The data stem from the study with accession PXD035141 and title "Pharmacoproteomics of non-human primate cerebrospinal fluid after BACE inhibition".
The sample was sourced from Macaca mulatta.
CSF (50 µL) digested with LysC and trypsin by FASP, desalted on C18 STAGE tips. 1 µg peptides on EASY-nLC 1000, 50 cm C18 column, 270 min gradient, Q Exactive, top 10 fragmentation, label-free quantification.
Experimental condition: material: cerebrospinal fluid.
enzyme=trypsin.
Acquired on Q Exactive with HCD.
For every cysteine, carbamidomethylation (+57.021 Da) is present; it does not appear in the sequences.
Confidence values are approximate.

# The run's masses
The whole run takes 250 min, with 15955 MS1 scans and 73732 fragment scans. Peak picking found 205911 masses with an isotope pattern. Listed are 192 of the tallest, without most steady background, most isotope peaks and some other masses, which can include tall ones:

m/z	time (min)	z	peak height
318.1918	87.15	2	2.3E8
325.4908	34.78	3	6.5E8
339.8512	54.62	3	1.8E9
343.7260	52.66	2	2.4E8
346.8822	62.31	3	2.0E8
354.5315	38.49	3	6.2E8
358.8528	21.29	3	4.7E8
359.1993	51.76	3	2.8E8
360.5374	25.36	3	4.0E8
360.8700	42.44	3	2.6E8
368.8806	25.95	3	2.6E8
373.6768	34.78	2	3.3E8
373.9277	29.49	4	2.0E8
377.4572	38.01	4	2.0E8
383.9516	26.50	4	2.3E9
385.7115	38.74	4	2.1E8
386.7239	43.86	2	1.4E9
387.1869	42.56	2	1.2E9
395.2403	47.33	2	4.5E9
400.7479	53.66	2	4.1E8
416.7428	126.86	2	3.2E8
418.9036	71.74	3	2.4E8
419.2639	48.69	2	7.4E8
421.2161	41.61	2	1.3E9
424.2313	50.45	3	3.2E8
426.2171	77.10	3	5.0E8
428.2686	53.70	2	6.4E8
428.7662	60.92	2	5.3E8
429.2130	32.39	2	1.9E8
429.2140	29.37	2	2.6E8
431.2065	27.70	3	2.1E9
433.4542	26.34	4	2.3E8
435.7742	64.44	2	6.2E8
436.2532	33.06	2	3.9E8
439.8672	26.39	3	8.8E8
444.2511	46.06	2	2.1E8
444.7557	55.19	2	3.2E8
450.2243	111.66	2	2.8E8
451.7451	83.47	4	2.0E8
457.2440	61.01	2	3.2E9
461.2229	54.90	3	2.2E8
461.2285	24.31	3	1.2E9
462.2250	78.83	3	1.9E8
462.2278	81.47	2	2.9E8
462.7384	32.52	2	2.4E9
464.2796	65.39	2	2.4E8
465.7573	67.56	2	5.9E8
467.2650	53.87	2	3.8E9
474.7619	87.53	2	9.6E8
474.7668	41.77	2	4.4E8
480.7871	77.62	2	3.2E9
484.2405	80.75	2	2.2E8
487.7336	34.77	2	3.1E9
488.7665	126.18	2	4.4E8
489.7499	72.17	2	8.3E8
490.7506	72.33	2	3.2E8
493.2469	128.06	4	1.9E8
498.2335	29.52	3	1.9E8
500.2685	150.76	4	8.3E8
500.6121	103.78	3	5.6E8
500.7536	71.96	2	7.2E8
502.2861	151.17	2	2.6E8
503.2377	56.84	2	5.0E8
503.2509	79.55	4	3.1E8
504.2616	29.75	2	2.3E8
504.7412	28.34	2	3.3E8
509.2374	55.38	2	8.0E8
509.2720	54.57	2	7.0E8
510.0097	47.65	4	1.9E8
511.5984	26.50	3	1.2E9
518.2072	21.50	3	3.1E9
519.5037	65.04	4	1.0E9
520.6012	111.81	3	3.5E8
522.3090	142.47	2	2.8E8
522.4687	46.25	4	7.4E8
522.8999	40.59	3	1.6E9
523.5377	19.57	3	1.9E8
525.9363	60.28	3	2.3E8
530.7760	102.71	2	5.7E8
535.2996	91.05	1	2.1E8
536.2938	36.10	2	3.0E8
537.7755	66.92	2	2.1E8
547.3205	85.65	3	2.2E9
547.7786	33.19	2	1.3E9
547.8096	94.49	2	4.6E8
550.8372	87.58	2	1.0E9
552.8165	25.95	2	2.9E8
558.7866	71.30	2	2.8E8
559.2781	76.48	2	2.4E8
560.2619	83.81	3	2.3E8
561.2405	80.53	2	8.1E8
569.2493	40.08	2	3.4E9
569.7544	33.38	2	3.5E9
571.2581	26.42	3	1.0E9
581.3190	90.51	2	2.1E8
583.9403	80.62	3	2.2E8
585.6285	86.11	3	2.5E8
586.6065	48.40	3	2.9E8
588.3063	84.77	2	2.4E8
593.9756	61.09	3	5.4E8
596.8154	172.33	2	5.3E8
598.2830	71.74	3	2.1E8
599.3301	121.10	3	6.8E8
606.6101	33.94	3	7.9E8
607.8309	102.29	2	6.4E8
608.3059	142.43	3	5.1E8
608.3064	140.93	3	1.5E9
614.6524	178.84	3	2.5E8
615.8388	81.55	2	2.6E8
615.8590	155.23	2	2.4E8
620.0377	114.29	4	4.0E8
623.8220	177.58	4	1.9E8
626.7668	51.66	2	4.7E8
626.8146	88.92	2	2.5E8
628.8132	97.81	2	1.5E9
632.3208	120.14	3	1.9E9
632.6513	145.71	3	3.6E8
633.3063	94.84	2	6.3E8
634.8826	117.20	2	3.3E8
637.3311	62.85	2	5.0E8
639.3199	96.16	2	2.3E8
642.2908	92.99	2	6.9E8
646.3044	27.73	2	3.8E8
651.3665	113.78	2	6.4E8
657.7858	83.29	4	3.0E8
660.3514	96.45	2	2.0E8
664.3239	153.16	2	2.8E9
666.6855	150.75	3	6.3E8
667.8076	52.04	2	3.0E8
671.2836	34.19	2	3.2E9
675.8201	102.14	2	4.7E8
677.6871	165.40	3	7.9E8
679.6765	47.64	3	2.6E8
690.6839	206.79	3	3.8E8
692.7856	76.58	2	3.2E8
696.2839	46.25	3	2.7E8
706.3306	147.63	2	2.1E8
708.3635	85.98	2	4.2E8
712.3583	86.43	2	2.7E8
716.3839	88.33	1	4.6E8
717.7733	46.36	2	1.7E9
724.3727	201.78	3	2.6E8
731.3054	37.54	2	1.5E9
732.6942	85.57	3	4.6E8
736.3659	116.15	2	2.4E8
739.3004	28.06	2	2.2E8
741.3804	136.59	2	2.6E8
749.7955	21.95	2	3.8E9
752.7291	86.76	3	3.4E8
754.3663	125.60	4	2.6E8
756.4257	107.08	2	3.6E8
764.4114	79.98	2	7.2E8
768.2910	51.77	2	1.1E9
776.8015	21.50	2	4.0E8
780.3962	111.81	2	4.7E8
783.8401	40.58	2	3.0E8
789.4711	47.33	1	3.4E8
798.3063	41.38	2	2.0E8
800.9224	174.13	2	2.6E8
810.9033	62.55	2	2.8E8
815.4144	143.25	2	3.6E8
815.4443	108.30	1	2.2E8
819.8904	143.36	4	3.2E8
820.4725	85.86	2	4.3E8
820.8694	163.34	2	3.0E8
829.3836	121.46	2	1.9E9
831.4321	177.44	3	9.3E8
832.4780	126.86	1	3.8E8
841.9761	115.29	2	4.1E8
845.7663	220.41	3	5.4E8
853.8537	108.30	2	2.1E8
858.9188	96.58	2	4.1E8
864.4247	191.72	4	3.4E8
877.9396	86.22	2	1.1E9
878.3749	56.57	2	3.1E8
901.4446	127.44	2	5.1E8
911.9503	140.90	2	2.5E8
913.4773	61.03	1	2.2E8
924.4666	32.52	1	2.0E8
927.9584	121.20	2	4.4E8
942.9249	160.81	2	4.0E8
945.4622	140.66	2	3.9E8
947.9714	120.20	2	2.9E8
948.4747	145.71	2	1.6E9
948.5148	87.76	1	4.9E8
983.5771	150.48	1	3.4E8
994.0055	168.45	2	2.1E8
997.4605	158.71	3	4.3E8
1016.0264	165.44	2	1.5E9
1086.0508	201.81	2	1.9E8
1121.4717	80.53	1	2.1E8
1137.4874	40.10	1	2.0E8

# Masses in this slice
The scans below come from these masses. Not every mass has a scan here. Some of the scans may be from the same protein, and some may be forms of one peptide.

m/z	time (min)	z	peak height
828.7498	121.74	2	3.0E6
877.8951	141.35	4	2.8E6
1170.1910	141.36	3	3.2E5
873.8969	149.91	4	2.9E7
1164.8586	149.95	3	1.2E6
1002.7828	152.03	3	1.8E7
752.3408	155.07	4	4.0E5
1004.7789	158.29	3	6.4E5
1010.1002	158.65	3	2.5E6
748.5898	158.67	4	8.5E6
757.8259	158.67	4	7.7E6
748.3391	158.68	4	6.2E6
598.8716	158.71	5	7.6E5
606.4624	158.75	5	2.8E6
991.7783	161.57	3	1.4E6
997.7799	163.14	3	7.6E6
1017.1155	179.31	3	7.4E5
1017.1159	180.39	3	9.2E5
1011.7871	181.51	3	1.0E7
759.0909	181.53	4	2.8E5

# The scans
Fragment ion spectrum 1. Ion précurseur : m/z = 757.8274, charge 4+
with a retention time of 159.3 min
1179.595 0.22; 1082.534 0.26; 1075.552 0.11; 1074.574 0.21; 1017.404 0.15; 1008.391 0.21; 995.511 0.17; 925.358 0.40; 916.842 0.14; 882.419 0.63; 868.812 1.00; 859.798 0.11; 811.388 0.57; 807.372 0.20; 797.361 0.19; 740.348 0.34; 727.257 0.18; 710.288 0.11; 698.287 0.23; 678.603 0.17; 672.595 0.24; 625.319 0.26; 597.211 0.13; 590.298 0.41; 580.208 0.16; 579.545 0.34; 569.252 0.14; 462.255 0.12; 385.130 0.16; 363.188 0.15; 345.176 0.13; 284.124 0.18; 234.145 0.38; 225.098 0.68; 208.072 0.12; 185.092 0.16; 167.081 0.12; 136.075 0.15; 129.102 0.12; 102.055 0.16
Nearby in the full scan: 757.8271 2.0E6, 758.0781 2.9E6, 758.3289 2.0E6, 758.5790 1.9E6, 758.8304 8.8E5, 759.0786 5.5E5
Plausible peptides:
  SHCLAEVENDEMPADLPSLAADYVESK with a calcium ion in place of two protons (+37.947 Da) (unlocalised) | high, 90%
Peak identities: 102.055 = immonium E, 129.102 = y(1)-18, 136.075 = immonium Y, 167.081 = int(PS-18), 185.092 = int(PS), 225.098 = b(2), 234.145 = y(2), 345.176 = y(3)-18, 363.188 = y(3), 385.130 = b(3), 462.255 = y(4), 569.252 = b(5), 590.298 = y(11)(2+), 625.319 = y(5), 698.287 = b(6), 740.348 = y(6), 797.361 = b(7), 807.372 = y(15)(2+), 811.388 = y(7), 859.798 = b(15)-18(2+), 868.812 = b(15)(2+), 882.419 = y(8), 916.842 = b(16)-17(2+), 925.358 = b(16)(2+), 995.511 = y(9), 1008.391 = b(18)-18(2+), 1017.404 = b(18)(2+), 1082.534 = y(10), 1179.595 = y(11)

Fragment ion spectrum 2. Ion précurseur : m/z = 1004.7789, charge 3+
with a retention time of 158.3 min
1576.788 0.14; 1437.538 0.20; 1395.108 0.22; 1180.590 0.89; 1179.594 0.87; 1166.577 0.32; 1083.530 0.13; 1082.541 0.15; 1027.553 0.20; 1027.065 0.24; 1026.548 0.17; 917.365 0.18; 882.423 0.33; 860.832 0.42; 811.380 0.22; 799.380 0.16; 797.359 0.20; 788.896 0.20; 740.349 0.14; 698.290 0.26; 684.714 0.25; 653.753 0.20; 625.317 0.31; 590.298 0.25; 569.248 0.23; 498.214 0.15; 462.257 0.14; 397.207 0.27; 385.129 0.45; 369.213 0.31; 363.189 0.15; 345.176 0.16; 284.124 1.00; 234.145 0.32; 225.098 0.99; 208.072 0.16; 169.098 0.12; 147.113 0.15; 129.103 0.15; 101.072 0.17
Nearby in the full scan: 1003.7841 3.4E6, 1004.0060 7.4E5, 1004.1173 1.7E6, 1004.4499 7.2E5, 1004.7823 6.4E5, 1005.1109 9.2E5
Against scan 1, the neutral mass is about 15.97 Da lighter. Recurring here: that scan's y(4), y(5), y(6), y(7), y(8), y(10), y(11) and y(11)(2+). Shifted by that mass, divided by the ion's charge: scan 1's b(15)(2+) to 860.832, b(16)(2+) to 917.365.
Plausible peptides:
  SHCLAEVENDEMPADLPSLAADYVESK with a sodium ion in place of a proton (+21.982 Da) (unlocalised) | high, 90%
Peak identities: 129.103 = y(1)-18, 147.113 = y(1), 169.098 = int(PA), 225.098 = b(2), 234.145 = y(2), 284.124 = int(PAD), 345.176 = y(3)-18, 363.189 = y(3), 369.213 = int(PSLA), 385.129 = b(3), 397.207 = int(PADL), 462.257 = y(4), 498.214 = b(4), 569.248 = b(5), 590.298 = y(11)(2+), 625.317 = y(5), 653.753 = b(11)(2+), 698.290 = b(6), 740.349 = y(6), 797.359 = b(7), 811.380 = y(7), 860.832 = b(15)(2+), 882.423 = y(8), 917.365 = b(16)(2+), 1082.541 = y(10), 1179.594 = y(11), 1180.590 = y(11) isotope, 1437.538 = b(12)

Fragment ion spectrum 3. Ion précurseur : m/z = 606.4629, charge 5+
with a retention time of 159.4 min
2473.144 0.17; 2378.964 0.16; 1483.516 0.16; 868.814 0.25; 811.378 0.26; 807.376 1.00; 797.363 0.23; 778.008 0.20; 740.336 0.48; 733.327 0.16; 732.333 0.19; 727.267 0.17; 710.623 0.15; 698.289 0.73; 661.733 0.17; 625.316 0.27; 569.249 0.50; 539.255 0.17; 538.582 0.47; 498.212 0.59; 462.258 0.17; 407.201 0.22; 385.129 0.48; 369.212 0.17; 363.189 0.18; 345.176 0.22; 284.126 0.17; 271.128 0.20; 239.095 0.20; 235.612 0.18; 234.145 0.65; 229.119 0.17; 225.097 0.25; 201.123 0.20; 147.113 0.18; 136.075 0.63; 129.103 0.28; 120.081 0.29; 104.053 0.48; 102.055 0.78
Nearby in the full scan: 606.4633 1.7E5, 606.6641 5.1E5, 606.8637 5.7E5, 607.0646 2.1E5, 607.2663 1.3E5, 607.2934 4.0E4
Same neutral mass as scan 1, in a different charge state and at about the same time. A modification may sit on another residue here, which would move the fragments between the two sites. The peaks in common include scan 1's b(7), b(15)(2+), y(2), y(3), y(4), y(5), y(6) and y(7).
Plausible peptides:
  SHCLAEVENDEMPADLPSLAADYVESK plus a calcium ion in place of two protons (+37.947 Da), site not determined | high, 90%
Peak identities: 102.055 = immonium E, 104.053 = immonium M, 129.103 = y(1)-18, 136.075 = immonium Y, 147.113 = y(1), 201.123 = int(SL), 225.097 = b(2), 229.119 = int(EV), 234.145 = y(2), 284.126 = int(PAD), 345.176 = y(3)-18, 363.189 = y(3), 369.212 = int(PSLA), 385.129 = b(3), 462.258 = y(4), 498.212 = b(4), 569.249 = b(5), 625.316 = y(5), 661.733 = b(11)(2+), 698.289 = b(6), 727.267 = b(12)(2+), 740.336 = y(6), 797.363 = b(7), 811.378 = y(7), 868.814 = b(15)(2+)

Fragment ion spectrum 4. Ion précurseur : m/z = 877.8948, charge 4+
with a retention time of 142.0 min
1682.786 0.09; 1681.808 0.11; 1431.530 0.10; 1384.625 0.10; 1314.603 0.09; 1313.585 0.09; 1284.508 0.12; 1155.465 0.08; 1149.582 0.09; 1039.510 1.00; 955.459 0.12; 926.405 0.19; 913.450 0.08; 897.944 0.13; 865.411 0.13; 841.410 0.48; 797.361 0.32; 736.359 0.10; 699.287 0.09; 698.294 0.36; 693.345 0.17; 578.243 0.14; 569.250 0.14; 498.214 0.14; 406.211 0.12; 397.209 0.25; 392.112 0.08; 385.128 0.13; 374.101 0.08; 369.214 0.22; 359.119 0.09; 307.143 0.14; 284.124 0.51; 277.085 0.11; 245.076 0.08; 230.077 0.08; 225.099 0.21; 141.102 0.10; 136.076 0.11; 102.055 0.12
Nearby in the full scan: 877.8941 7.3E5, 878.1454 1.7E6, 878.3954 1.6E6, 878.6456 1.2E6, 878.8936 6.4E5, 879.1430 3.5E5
Relative to scan 1, this peptide measures about 480.27 Da heavier. Shared peaks include that scan's b(2), b(3), b(5), b(6) and b(7).
Plausible peptides:
  SHCLAEVENDEM(+15.99)PADLPSLAADYVESKDVCK | very high, 99%
Peak identities: 102.055 = immonium E, 136.076 = immonium Y, 225.099 = b(2), 230.077 = int(ND), 245.076 = int(DE), 277.085 = int(EM(+15.99)), 284.124 = int(PAD), 307.143 = y(2), 359.119 = int(END), 369.214 = int(PSLA), 374.101 = int(DEM(+15.99)-18), 385.128 = b(3), 392.112 = int(DEM(+15.99)), 397.209 = int(PADL), 406.211 = y(3), 498.214 = b(4), 569.250 = b(5), 578.243 = b(10)(2+), 693.345 = y(19)(3+), 698.294 = b(6), 736.359 = y(6), 797.361 = b(7), 841.410 = y(15)(2+), 865.411 = y(7), 897.944 = y(16)(2+), 926.405 = b(8), 955.459 = y(17)(2+), 1039.510 = y(19)(2+), 1155.465 = b(10), 1284.508 = b(11), 1313.585 = y(11), 1384.625 = y(12), 1431.530 = b(12), 1681.808 = y(15)

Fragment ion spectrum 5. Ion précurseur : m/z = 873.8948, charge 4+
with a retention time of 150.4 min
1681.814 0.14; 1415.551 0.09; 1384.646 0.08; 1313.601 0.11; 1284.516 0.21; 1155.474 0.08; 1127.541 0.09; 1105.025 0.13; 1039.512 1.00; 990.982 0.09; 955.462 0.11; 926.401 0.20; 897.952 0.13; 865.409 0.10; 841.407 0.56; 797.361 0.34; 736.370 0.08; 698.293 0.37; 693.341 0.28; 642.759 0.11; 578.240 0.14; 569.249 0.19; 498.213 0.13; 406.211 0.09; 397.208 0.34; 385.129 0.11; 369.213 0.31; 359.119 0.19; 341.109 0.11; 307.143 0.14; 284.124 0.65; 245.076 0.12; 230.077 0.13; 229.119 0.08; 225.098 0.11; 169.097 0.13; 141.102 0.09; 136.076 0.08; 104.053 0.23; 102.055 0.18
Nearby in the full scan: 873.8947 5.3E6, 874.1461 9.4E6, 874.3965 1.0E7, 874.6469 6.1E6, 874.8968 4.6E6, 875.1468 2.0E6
Compared with scan 4, the neutral mass is about 16.00 Da lighter. Shared peaks include that scan's y(11), y(12), y(15), y(15)(2+), y(16)(2+), y(17)(2+), y(19)(2+) and y(19)(3+). Moved by the same mass: scan 4's b(12) to 1415.551.
Plausible peptides:
  SHCLAEVENDEMPADLPSLAADYVESKDVCK | very high, 99%
Peak identities: 102.055 = immonium E, 104.053 = immonium M, 136.076 = immonium Y, 141.102 = int(PA-28), 169.097 = int(PA), 225.098 = b(2), 229.119 = int(EV), 230.077 = int(ND), 245.076 = int(DE), 284.124 = int(PAD), 307.143 = y(2), 341.109 = int(END-18), 359.119 = int(END), 369.213 = int(PSLA), 385.129 = b(3), 397.208 = int(PADL), 406.211 = y(3), 498.213 = b(4), 569.249 = b(5), 578.240 = b(10)(2+), 642.759 = b(11)(2+), 693.341 = y(19)(3+), 698.293 = b(6), 736.370 = y(6), 797.361 = b(7), 841.407 = y(15)(2+), 865.409 = y(7), 897.952 = y(16)(2+), 926.401 = b(8), 955.462 = y(17)(2+), 990.982 = y(18)(2+), 1039.512 = y(19)(2+), 1105.025 = y(20)(2+), 1127.541 = y(9), 1155.474 = b(10), 1284.516 = b(11), 1313.601 = y(11), 1384.646 = y(12), 1415.551 = b(12), 1681.814 = y(15)

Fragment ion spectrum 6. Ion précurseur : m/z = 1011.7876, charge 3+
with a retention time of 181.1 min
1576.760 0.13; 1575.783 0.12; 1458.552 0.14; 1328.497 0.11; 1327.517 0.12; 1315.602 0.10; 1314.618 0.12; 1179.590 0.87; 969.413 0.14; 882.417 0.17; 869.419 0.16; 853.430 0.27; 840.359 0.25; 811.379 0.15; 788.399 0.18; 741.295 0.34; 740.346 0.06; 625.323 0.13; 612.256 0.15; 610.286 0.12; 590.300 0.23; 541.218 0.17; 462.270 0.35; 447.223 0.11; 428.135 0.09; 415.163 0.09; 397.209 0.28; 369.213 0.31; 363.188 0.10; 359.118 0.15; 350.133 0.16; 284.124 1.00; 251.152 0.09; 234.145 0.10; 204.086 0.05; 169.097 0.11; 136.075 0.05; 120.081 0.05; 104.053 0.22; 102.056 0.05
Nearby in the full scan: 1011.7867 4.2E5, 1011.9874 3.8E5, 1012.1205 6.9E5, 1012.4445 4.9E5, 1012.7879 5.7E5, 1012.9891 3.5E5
Against scan 1, this peptide measures about 5.06 Da heavier. The peaks in common include scan 1's y(2), y(3), y(5), y(6), y(7), y(8), y(11) and y(11)(2+).
Plausible peptides:
  (+43.01)-SHCLAEVENDEMPADLPSLAADYVESK | high, 85%
Peak identities: 102.056 = immonium E, 104.053 = immonium M, 136.075 = immonium Y, 169.097 = int(PA), 234.145 = y(2), 284.124 = int(PAD), 350.133 = int(ADY), 359.118 = int(END), 363.188 = y(3), 369.213 = int(PSLA), 397.209 = int(PADL), 415.163 = int(MPAD), 428.135 = b(3), 541.218 = b(4), 590.300 = y(11)(2+), 612.256 = b(5), 625.323 = y(5), 740.346 = y(6), 741.295 = b(6), 788.399 = y(15)(2+), 811.379 = y(7), 840.359 = b(7), 882.417 = y(8), 969.413 = b(8), 1179.590 = y(11), 1327.517 = b(11), 1458.552 = b(12), 1575.783 = y(15)

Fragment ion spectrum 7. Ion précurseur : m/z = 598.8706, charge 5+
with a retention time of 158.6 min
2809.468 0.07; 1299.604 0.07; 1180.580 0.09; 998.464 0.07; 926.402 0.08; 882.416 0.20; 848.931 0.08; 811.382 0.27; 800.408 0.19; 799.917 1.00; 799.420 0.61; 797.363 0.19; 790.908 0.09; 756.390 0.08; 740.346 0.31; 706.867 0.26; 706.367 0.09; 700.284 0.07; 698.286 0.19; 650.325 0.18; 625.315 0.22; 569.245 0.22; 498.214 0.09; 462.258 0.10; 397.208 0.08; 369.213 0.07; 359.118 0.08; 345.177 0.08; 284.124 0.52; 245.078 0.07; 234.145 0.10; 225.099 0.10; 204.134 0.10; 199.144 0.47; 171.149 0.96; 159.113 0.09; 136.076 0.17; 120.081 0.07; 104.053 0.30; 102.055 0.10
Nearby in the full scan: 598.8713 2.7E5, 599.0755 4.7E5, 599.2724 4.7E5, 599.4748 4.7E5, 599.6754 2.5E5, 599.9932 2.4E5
Against scan 2, the neutral mass is about 22.00 Da lighter. Shared peaks include that scan's b(6), b(7), y(2), y(4), y(5), y(6), y(7) and y(8).
Plausible peptides:
  SHCLAEVENDEMPADLPSLAADYVESK | high, 90%
Peak identities: 102.055 = immonium E, 104.053 = immonium M, 136.076 = immonium Y, 225.099 = b(2), 234.145 = y(2), 284.124 = int(PAD), 345.177 = y(3)-18, 359.118 = int(END), 369.213 = int(PSLA), 397.208 = int(PADL), 462.258 = y(4), 498.214 = b(4), 569.245 = b(5), 625.315 = y(5), 698.286 = b(6), 740.346 = y(6), 797.363 = b(7), 811.382 = y(7), 882.416 = y(8), 926.402 = b(8)

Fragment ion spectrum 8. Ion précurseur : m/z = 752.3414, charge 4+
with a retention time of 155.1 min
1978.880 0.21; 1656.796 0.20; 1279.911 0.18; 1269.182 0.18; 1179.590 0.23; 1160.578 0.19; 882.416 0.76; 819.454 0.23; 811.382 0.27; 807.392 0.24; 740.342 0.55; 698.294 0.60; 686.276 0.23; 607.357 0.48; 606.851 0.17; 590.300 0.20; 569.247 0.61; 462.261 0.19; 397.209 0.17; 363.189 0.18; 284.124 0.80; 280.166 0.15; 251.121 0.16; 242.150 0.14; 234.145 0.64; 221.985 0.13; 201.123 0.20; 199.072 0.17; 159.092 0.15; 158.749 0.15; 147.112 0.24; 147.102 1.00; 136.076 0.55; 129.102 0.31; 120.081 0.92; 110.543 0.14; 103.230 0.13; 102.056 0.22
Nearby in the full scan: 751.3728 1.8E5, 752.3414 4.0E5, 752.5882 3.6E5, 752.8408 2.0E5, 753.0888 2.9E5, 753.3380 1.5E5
Compared with scan 7, this peptide measures about 16.02 Da heavier. Recurring here: scan 7's b(5), b(6), y(2), y(4), y(6), y(7) and y(8).
Plausible peptides:
  SHCLAEVENDEM(+15.99)PADLPSLAADYVESK | high, 90%
Peak identities: 102.056 = immonium E, 129.102 = y(1)-18, 136.076 = immonium Y, 147.112 = y(1), 201.123 = int(SL), 234.145 = y(2), 284.124 = int(PAD), 363.189 = y(3), 397.209 = int(PADL), 462.261 = y(4), 569.247 = b(5), 590.300 = y(11)(2+), 698.294 = b(6), 740.342 = y(6), 811.382 = y(7), 882.416 = y(8), 1179.590 = y(11)

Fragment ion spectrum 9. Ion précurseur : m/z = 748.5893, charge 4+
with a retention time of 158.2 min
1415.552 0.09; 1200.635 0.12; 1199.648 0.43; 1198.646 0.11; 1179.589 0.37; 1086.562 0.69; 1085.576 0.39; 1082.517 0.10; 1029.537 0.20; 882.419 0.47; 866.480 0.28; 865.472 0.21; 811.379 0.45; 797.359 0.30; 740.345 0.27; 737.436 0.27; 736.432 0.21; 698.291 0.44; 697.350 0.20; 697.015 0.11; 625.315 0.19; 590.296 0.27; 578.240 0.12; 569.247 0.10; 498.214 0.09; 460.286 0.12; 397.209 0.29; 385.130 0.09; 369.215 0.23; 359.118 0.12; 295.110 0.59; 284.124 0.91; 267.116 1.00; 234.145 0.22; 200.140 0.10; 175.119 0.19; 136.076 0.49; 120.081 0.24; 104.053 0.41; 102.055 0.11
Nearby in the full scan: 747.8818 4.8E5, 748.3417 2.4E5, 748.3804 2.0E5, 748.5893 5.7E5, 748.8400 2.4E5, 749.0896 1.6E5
Plausible peptides:
  SHCLAEVENDEMPADLPSLAADYVESK with an M+1 precursor | very high, 98%
Peak identities: 102.055 = immonium E, 104.053 = immonium M, 136.076 = immonium Y, 234.145 = y(2), 284.124 = int(PAD), 359.118 = int(END), 369.215 = int(PSLA), 385.130 = b(3), 397.209 = int(PADL), 498.214 = b(4), 569.247 = b(5), 578.240 = b(10)(2+), 590.296 = y(11)(2+), 625.315 = y(5), 698.291 = b(6), 740.345 = y(6), 797.359 = b(7), 811.379 = y(7), 882.419 = y(8), 1179.589 = y(11), 1415.552 = b(12)

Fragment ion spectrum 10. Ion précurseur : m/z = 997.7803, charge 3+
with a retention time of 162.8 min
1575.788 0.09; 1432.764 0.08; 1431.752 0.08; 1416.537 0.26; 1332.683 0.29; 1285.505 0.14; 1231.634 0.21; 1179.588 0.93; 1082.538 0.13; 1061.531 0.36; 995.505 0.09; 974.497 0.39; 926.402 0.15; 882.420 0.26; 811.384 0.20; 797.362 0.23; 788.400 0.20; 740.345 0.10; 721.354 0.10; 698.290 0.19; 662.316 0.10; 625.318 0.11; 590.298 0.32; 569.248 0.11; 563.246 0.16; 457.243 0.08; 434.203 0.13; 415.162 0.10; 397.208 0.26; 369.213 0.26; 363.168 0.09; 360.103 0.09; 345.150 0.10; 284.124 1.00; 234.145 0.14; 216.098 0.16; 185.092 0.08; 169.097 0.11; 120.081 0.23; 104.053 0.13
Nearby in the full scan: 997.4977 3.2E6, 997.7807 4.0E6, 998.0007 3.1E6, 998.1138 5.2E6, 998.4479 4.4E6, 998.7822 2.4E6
Against scan 7, the neutral mass is about 1.00 Da heavier. Shared peaks include that scan's b(6), b(7), b(8), y(2), y(5), y(6), y(7) and y(8).
Plausible peptides:
  SHCLAEVEN(+0.98)DEMPADLPSLAADYVESK | high, 95%
Peak identities: 104.053 = immonium M, 169.097 = int(PA), 185.092 = int(PS), 234.145 = y(2), 284.124 = int(PAD), 360.103 = int(EN(+0.98)D), 369.213 = int(PSLA), 397.208 = int(PADL), 415.162 = int(MPAD), 569.248 = b(5), 590.298 = y(11)(2+), 625.318 = y(5), 698.290 = b(6), 740.345 = y(6), 788.400 = y(15)(2+), 797.362 = b(7), 811.384 = y(7), 882.420 = y(8), 926.402 = b(8), 995.505 = y(9), 1082.538 = y(10), 1179.588 = y(11), 1285.505 = b(11), 1416.537 = b(12), 1575.788 = y(15)

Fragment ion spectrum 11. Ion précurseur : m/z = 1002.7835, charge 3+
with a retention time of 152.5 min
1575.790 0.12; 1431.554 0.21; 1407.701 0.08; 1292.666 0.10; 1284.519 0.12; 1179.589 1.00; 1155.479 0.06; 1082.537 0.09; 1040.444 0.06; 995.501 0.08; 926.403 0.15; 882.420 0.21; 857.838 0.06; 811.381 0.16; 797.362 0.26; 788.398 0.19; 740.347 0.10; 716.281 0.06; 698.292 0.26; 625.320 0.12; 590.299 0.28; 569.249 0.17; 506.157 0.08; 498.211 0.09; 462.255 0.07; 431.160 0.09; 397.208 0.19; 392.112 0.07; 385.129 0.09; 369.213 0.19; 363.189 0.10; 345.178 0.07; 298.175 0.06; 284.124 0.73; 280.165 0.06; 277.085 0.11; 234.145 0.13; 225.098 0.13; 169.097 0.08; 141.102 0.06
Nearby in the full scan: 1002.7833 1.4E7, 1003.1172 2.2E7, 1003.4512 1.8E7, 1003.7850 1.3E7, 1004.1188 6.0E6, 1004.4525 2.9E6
The same neutral mass as scan 8, at another charge, but 3 min earlier. Shared peaks include scan 8's y(2), y(3), y(4), y(6), y(7), y(8), y(11) and y(11)(2+).
Plausible peptides:
  SHCLAEVENDEM(+15.99)PADLPSLAADYVESK | very high, 99%
Peak identities: 141.102 = int(PA-28), 169.097 = int(PA), 225.098 = b(2), 234.145 = y(2), 277.085 = int(EM(+15.99)), 280.165 = int(LPS-18), 284.124 = int(PAD), 298.175 = int(LPS), 345.178 = y(3)-18, 363.189 = y(3), 369.213 = int(PSLA), 385.129 = b(3), 392.112 = int(DEM(+15.99)), 397.208 = int(PADL), 431.160 = int(M(+15.99)PAD), 462.255 = y(4), 498.211 = b(4), 506.157 = int(NDEM(+15.99)), 569.249 = b(5), 590.299 = y(11)(2+), 625.320 = y(5), 698.292 = b(6), 716.281 = b(12)(2+), 740.347 = y(6), 788.398 = y(15)(2+), 797.362 = b(7), 811.381 = y(7), 857.838 = b(15)(2+), 882.420 = y(8), 926.403 = b(8), 995.501 = y(9), 1040.444 = b(9), 1082.537 = y(10), 1155.479 = b(10), 1179.589 = y(11), 1284.519 = b(11), 1292.666 = y(12), 1407.701 = y(13), 1431.554 = b(12), 1575.790 = y(15)

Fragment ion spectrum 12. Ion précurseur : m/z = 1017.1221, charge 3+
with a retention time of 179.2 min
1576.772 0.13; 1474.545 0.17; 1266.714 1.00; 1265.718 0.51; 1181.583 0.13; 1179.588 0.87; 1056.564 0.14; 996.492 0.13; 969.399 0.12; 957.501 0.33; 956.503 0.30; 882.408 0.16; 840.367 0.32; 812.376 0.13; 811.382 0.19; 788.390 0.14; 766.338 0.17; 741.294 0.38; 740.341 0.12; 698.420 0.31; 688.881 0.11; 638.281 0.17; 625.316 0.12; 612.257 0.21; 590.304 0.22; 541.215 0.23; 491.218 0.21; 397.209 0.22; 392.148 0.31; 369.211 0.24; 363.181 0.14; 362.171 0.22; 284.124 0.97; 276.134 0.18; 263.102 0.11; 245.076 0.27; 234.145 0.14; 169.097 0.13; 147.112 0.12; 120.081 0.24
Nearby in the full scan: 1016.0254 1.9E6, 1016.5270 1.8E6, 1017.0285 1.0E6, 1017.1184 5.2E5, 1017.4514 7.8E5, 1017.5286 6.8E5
Against scan 6, the neutral mass is about 16.00 Da heavier. Recurring here: scan 6's y(3), y(5), y(6), y(7), y(8), y(11), y(11)(2+) and y(15)(2+). Moved by the same mass: that scan's b(12) to 1474.545.
Plausible peptides:
  (+43.01)-SHCLAEVENDEM(+15.99)PADLPSLAADYVESK | high, 85%
Peak identities: 147.112 = y(1), 234.145 = y(2), 284.124 = int(PAD), 363.181 = y(3), 369.211 = int(PSLA), 397.209 = int(PADL), 541.215 = b(4), 590.304 = y(11)(2+), 612.257 = b(5), 625.316 = y(5), 740.341 = y(6), 741.294 = b(6), 788.390 = y(15)(2+), 811.382 = y(7), 840.367 = b(7), 882.408 = y(8), 969.399 = b(8), 1179.588 = y(11), 1474.545 = b(12)

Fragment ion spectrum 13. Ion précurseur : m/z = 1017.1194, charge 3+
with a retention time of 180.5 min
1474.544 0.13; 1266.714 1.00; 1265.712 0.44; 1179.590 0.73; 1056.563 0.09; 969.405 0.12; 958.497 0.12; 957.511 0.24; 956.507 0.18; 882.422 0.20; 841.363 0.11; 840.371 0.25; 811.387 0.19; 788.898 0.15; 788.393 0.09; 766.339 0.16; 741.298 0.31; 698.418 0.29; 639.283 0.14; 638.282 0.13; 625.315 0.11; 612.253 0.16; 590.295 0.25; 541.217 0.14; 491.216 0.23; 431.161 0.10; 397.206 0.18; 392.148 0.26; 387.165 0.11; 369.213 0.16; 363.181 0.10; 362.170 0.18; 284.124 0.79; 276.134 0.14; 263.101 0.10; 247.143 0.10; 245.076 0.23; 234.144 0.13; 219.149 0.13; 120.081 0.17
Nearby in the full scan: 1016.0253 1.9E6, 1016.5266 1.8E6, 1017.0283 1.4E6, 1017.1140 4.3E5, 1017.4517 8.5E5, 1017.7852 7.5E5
Plausible peptides:
  (+43.01)-SHCLAEVENDEM(+15.99)PADLPSLAADYVESK | very low, 35%
Peak identities: 234.144 = y(2), 284.124 = int(PAD), 363.181 = y(3), 369.213 = int(PSLA), 397.206 = int(PADL), 431.161 = int(M(+15.99)PAD), 541.217 = b(4), 590.295 = y(11)(2+), 612.253 = b(5), 625.315 = y(5), 741.298 = b(6), 788.393 = y(15)(2+), 788.898 = y(15)(2+) isotope, 811.387 = y(7), 840.371 = b(7), 882.422 = y(8), 969.405 = b(8), 1179.590 = y(11), 1474.544 = b(12)

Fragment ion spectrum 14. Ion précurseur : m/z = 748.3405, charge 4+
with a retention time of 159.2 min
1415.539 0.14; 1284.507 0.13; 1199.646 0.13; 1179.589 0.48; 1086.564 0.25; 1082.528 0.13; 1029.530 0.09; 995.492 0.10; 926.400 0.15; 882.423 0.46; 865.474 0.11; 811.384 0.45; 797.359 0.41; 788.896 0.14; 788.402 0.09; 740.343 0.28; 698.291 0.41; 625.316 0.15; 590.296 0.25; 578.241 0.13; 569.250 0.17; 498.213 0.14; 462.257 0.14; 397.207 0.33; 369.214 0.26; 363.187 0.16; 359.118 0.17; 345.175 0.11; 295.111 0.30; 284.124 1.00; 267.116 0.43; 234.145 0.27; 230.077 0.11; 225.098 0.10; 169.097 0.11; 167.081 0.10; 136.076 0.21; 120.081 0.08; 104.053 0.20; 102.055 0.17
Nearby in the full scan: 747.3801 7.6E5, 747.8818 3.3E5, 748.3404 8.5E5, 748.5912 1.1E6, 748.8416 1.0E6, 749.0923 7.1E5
The same neutral mass as scan 7, at another charge. The peaks in common include that scan's b(7), b(8), y(2), y(4), y(5), y(6), y(7) and y(8).
Plausible peptides:
  SHCLAEVENDEMPADLPSLAADYVESK | very high, 99%
Peak identities: 102.055 = immonium E, 104.053 = immonium M, 136.076 = immonium Y, 169.097 = int(PA), 225.098 = b(2), 230.077 = int(ND), 234.145 = y(2), 284.124 = int(PAD), 345.175 = y(3)-18, 359.118 = int(END), 363.187 = y(3), 369.214 = int(PSLA), 397.207 = int(PADL), 462.257 = y(4), 498.213 = b(4), 569.250 = b(5), 578.241 = b(10)(2+), 590.296 = y(11)(2+), 625.316 = y(5), 698.291 = b(6), 740.343 = y(6), 788.402 = y(15)(2+), 797.359 = b(7), 811.384 = y(7), 882.423 = y(8), 926.400 = b(8), 995.492 = y(9), 1082.528 = y(10), 1179.589 = y(11), 1284.507 = b(11), 1415.539 = b(12)

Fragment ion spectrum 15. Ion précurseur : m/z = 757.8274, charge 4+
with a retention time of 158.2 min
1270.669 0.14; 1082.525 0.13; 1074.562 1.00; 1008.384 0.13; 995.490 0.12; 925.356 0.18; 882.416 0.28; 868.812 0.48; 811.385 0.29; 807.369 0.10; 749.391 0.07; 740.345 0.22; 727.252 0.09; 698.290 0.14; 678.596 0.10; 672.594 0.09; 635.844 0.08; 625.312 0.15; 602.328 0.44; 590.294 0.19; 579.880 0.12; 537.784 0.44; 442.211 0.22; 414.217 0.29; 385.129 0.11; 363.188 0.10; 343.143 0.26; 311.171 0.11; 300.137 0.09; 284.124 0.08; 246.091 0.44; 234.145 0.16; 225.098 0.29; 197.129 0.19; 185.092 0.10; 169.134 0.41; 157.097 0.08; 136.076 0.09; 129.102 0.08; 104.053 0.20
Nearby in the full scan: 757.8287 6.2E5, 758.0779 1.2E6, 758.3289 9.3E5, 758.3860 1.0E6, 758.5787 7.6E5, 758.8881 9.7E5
The same precursor as scan 1. Recurring here: that scan's y(5), y(6), y(7), y(8), y(9), y(10), y(11)(2+) and y(15)(2+).
Plausible peptides:
  SHCLAEVENDEMPADLPSLAADYVESK with a calcium ion in place of two protons (+37.947 Da); the site is not settled | high, 90%
Peak identities: 104.053 = immonium M, 129.102 = y(1)-18, 136.076 = immonium Y, 157.097 = int(PS-28), 185.092 = int(PS), 225.098 = b(2), 234.145 = y(2), 300.137 = int(MPA), 363.188 = y(3), 385.129 = b(3), 590.294 = y(11)(2+), 625.312 = y(5), 698.290 = b(6), 740.345 = y(6), 807.369 = y(15)(2+), 811.385 = y(7), 868.812 = b(15)(2+), 882.416 = y(8), 925.356 = b(16)(2+), 995.490 = y(9), 1008.384 = b(18)-18(2+), 1082.525 = y(10)

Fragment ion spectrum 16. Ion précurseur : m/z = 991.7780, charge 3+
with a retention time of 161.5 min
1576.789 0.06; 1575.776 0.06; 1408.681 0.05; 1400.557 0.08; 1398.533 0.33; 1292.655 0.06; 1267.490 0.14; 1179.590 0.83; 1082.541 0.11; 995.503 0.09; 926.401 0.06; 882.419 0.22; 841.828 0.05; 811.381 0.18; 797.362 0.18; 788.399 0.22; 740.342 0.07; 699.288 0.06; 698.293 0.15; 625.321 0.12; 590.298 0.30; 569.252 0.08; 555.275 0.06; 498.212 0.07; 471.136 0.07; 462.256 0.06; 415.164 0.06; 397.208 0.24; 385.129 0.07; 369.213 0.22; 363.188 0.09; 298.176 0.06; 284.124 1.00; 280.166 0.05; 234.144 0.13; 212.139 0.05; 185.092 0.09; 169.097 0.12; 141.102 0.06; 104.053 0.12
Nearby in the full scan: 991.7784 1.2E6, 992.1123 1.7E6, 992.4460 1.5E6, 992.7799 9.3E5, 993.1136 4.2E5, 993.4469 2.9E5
Relative to scan 7, this peptide measures about 17.00 Da lighter. Shared peaks include scan 7's b(7), b(8), y(2), y(4), y(5), y(6), y(7) and y(8).
Plausible peptides:
  SHCLAEVEN(-17.03)DEMPADLPSLAADYVESK | moderate, 70%
Peak identities: 104.053 = immonium M, 141.102 = int(PA-28), 169.097 = int(PA), 185.092 = int(PS), 234.144 = y(2), 280.166 = int(LPS-18), 284.124 = int(PAD), 298.176 = int(LPS), 363.188 = y(3), 369.213 = int(PSLA), 385.129 = b(3), 397.208 = int(PADL), 415.164 = int(MPAD), 462.256 = y(4), 471.136 = int(EN(-17.03)DE), 498.212 = b(4), 555.275 = int(PSLAAD), 569.252 = b(5), 590.298 = y(11)(2+), 625.321 = y(5), 698.293 = b(6), 740.342 = y(6), 788.399 = y(15)(2+), 797.362 = b(7), 811.381 = y(7), 882.419 = y(8), 926.401 = b(8), 995.503 = y(9), 1082.541 = y(10), 1179.590 = y(11), 1267.490 = b(11), 1398.533 = b(12), 1575.776 = y(15), 1576.789 = y(15) isotope

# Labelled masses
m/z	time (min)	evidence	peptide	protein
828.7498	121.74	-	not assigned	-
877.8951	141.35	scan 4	SHCLAEVENDEM(+15.99)PADLPSLAADYVESKDVCK	ALB
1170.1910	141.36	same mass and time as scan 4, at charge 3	SHCLAEVENDEM(+15.99)PADLPSLAADYVESKDVCK	ALB
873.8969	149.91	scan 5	SHCLAEVENDEMPADLPSLAADYVESKDVCK	ALB
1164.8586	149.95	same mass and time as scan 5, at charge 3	SHCLAEVENDEMPADLPSLAADYVESKDVCK	ALB
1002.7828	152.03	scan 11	SHCLAEVENDEM(+15.99)PADLPSLAADYVESK	ALB
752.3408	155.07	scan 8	SHCLAEVENDEM(+15.99)PADLPSLAADYVESK	ALB
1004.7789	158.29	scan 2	SHCLAEVENDEMPADLPSLAADYVESK, carrying a sodium ion in place of a proton (+21.982 Da) at an undetermined site	ALB
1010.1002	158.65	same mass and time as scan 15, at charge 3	SHCLAEVENDEMPADLPSLAADYVESK plus a calcium ion in place of two protons (+37.947 Da), site not determined	ALB
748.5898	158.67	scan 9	SHCLAEVENDEMPADLPSLAADYVESK with an M+1 precursor	ALB
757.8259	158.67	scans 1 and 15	SHCLAEVENDEMPADLPSLAADYVESK with a calcium ion in place of two protons (+37.947 Da) (unlocalised)	ALB
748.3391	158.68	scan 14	SHCLAEVENDEMPADLPSLAADYVESK	ALB
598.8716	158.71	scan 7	SHCLAEVENDEMPADLPSLAADYVESK	ALB
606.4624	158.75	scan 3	SHCLAEVENDEMPADLPSLAADYVESK with a calcium ion in place of two protons (+37.947 Da); the site is not settled	ALB
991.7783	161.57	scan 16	SHCLAEVEN(-17.03)DEMPADLPSLAADYVESK (uncertain)	ALB, if the peptide is right
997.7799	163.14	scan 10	SHCLAEVEN(+0.98)DEMPADLPSLAADYVESK	ALB
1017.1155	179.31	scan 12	(+43.01)-SHCLAEVENDEM(+15.99)PADLPSLAADYVESK	ALB
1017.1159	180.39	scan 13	(+43.01)-SHCLAEVENDEM(+15.99)PADLPSLAADYVESK (only a guess)	ALB, if the peptide is right
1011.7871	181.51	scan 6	(+43.01)-SHCLAEVENDEMPADLPSLAADYVESK	ALB
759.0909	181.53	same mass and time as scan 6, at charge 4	(+43.01)-SHCLAEVENDEMPADLPSLAADYVESK	ALB

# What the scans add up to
- Scans 1, 2, 3, 4, 5, 6, 7, 8, 9, 10, 11, 12, 14 and 15: 2 peptides of Albumin (ALB, Q28522). These scans cover residues 303-333 of its 600 residues. Scans 13 and 16 may belong here too.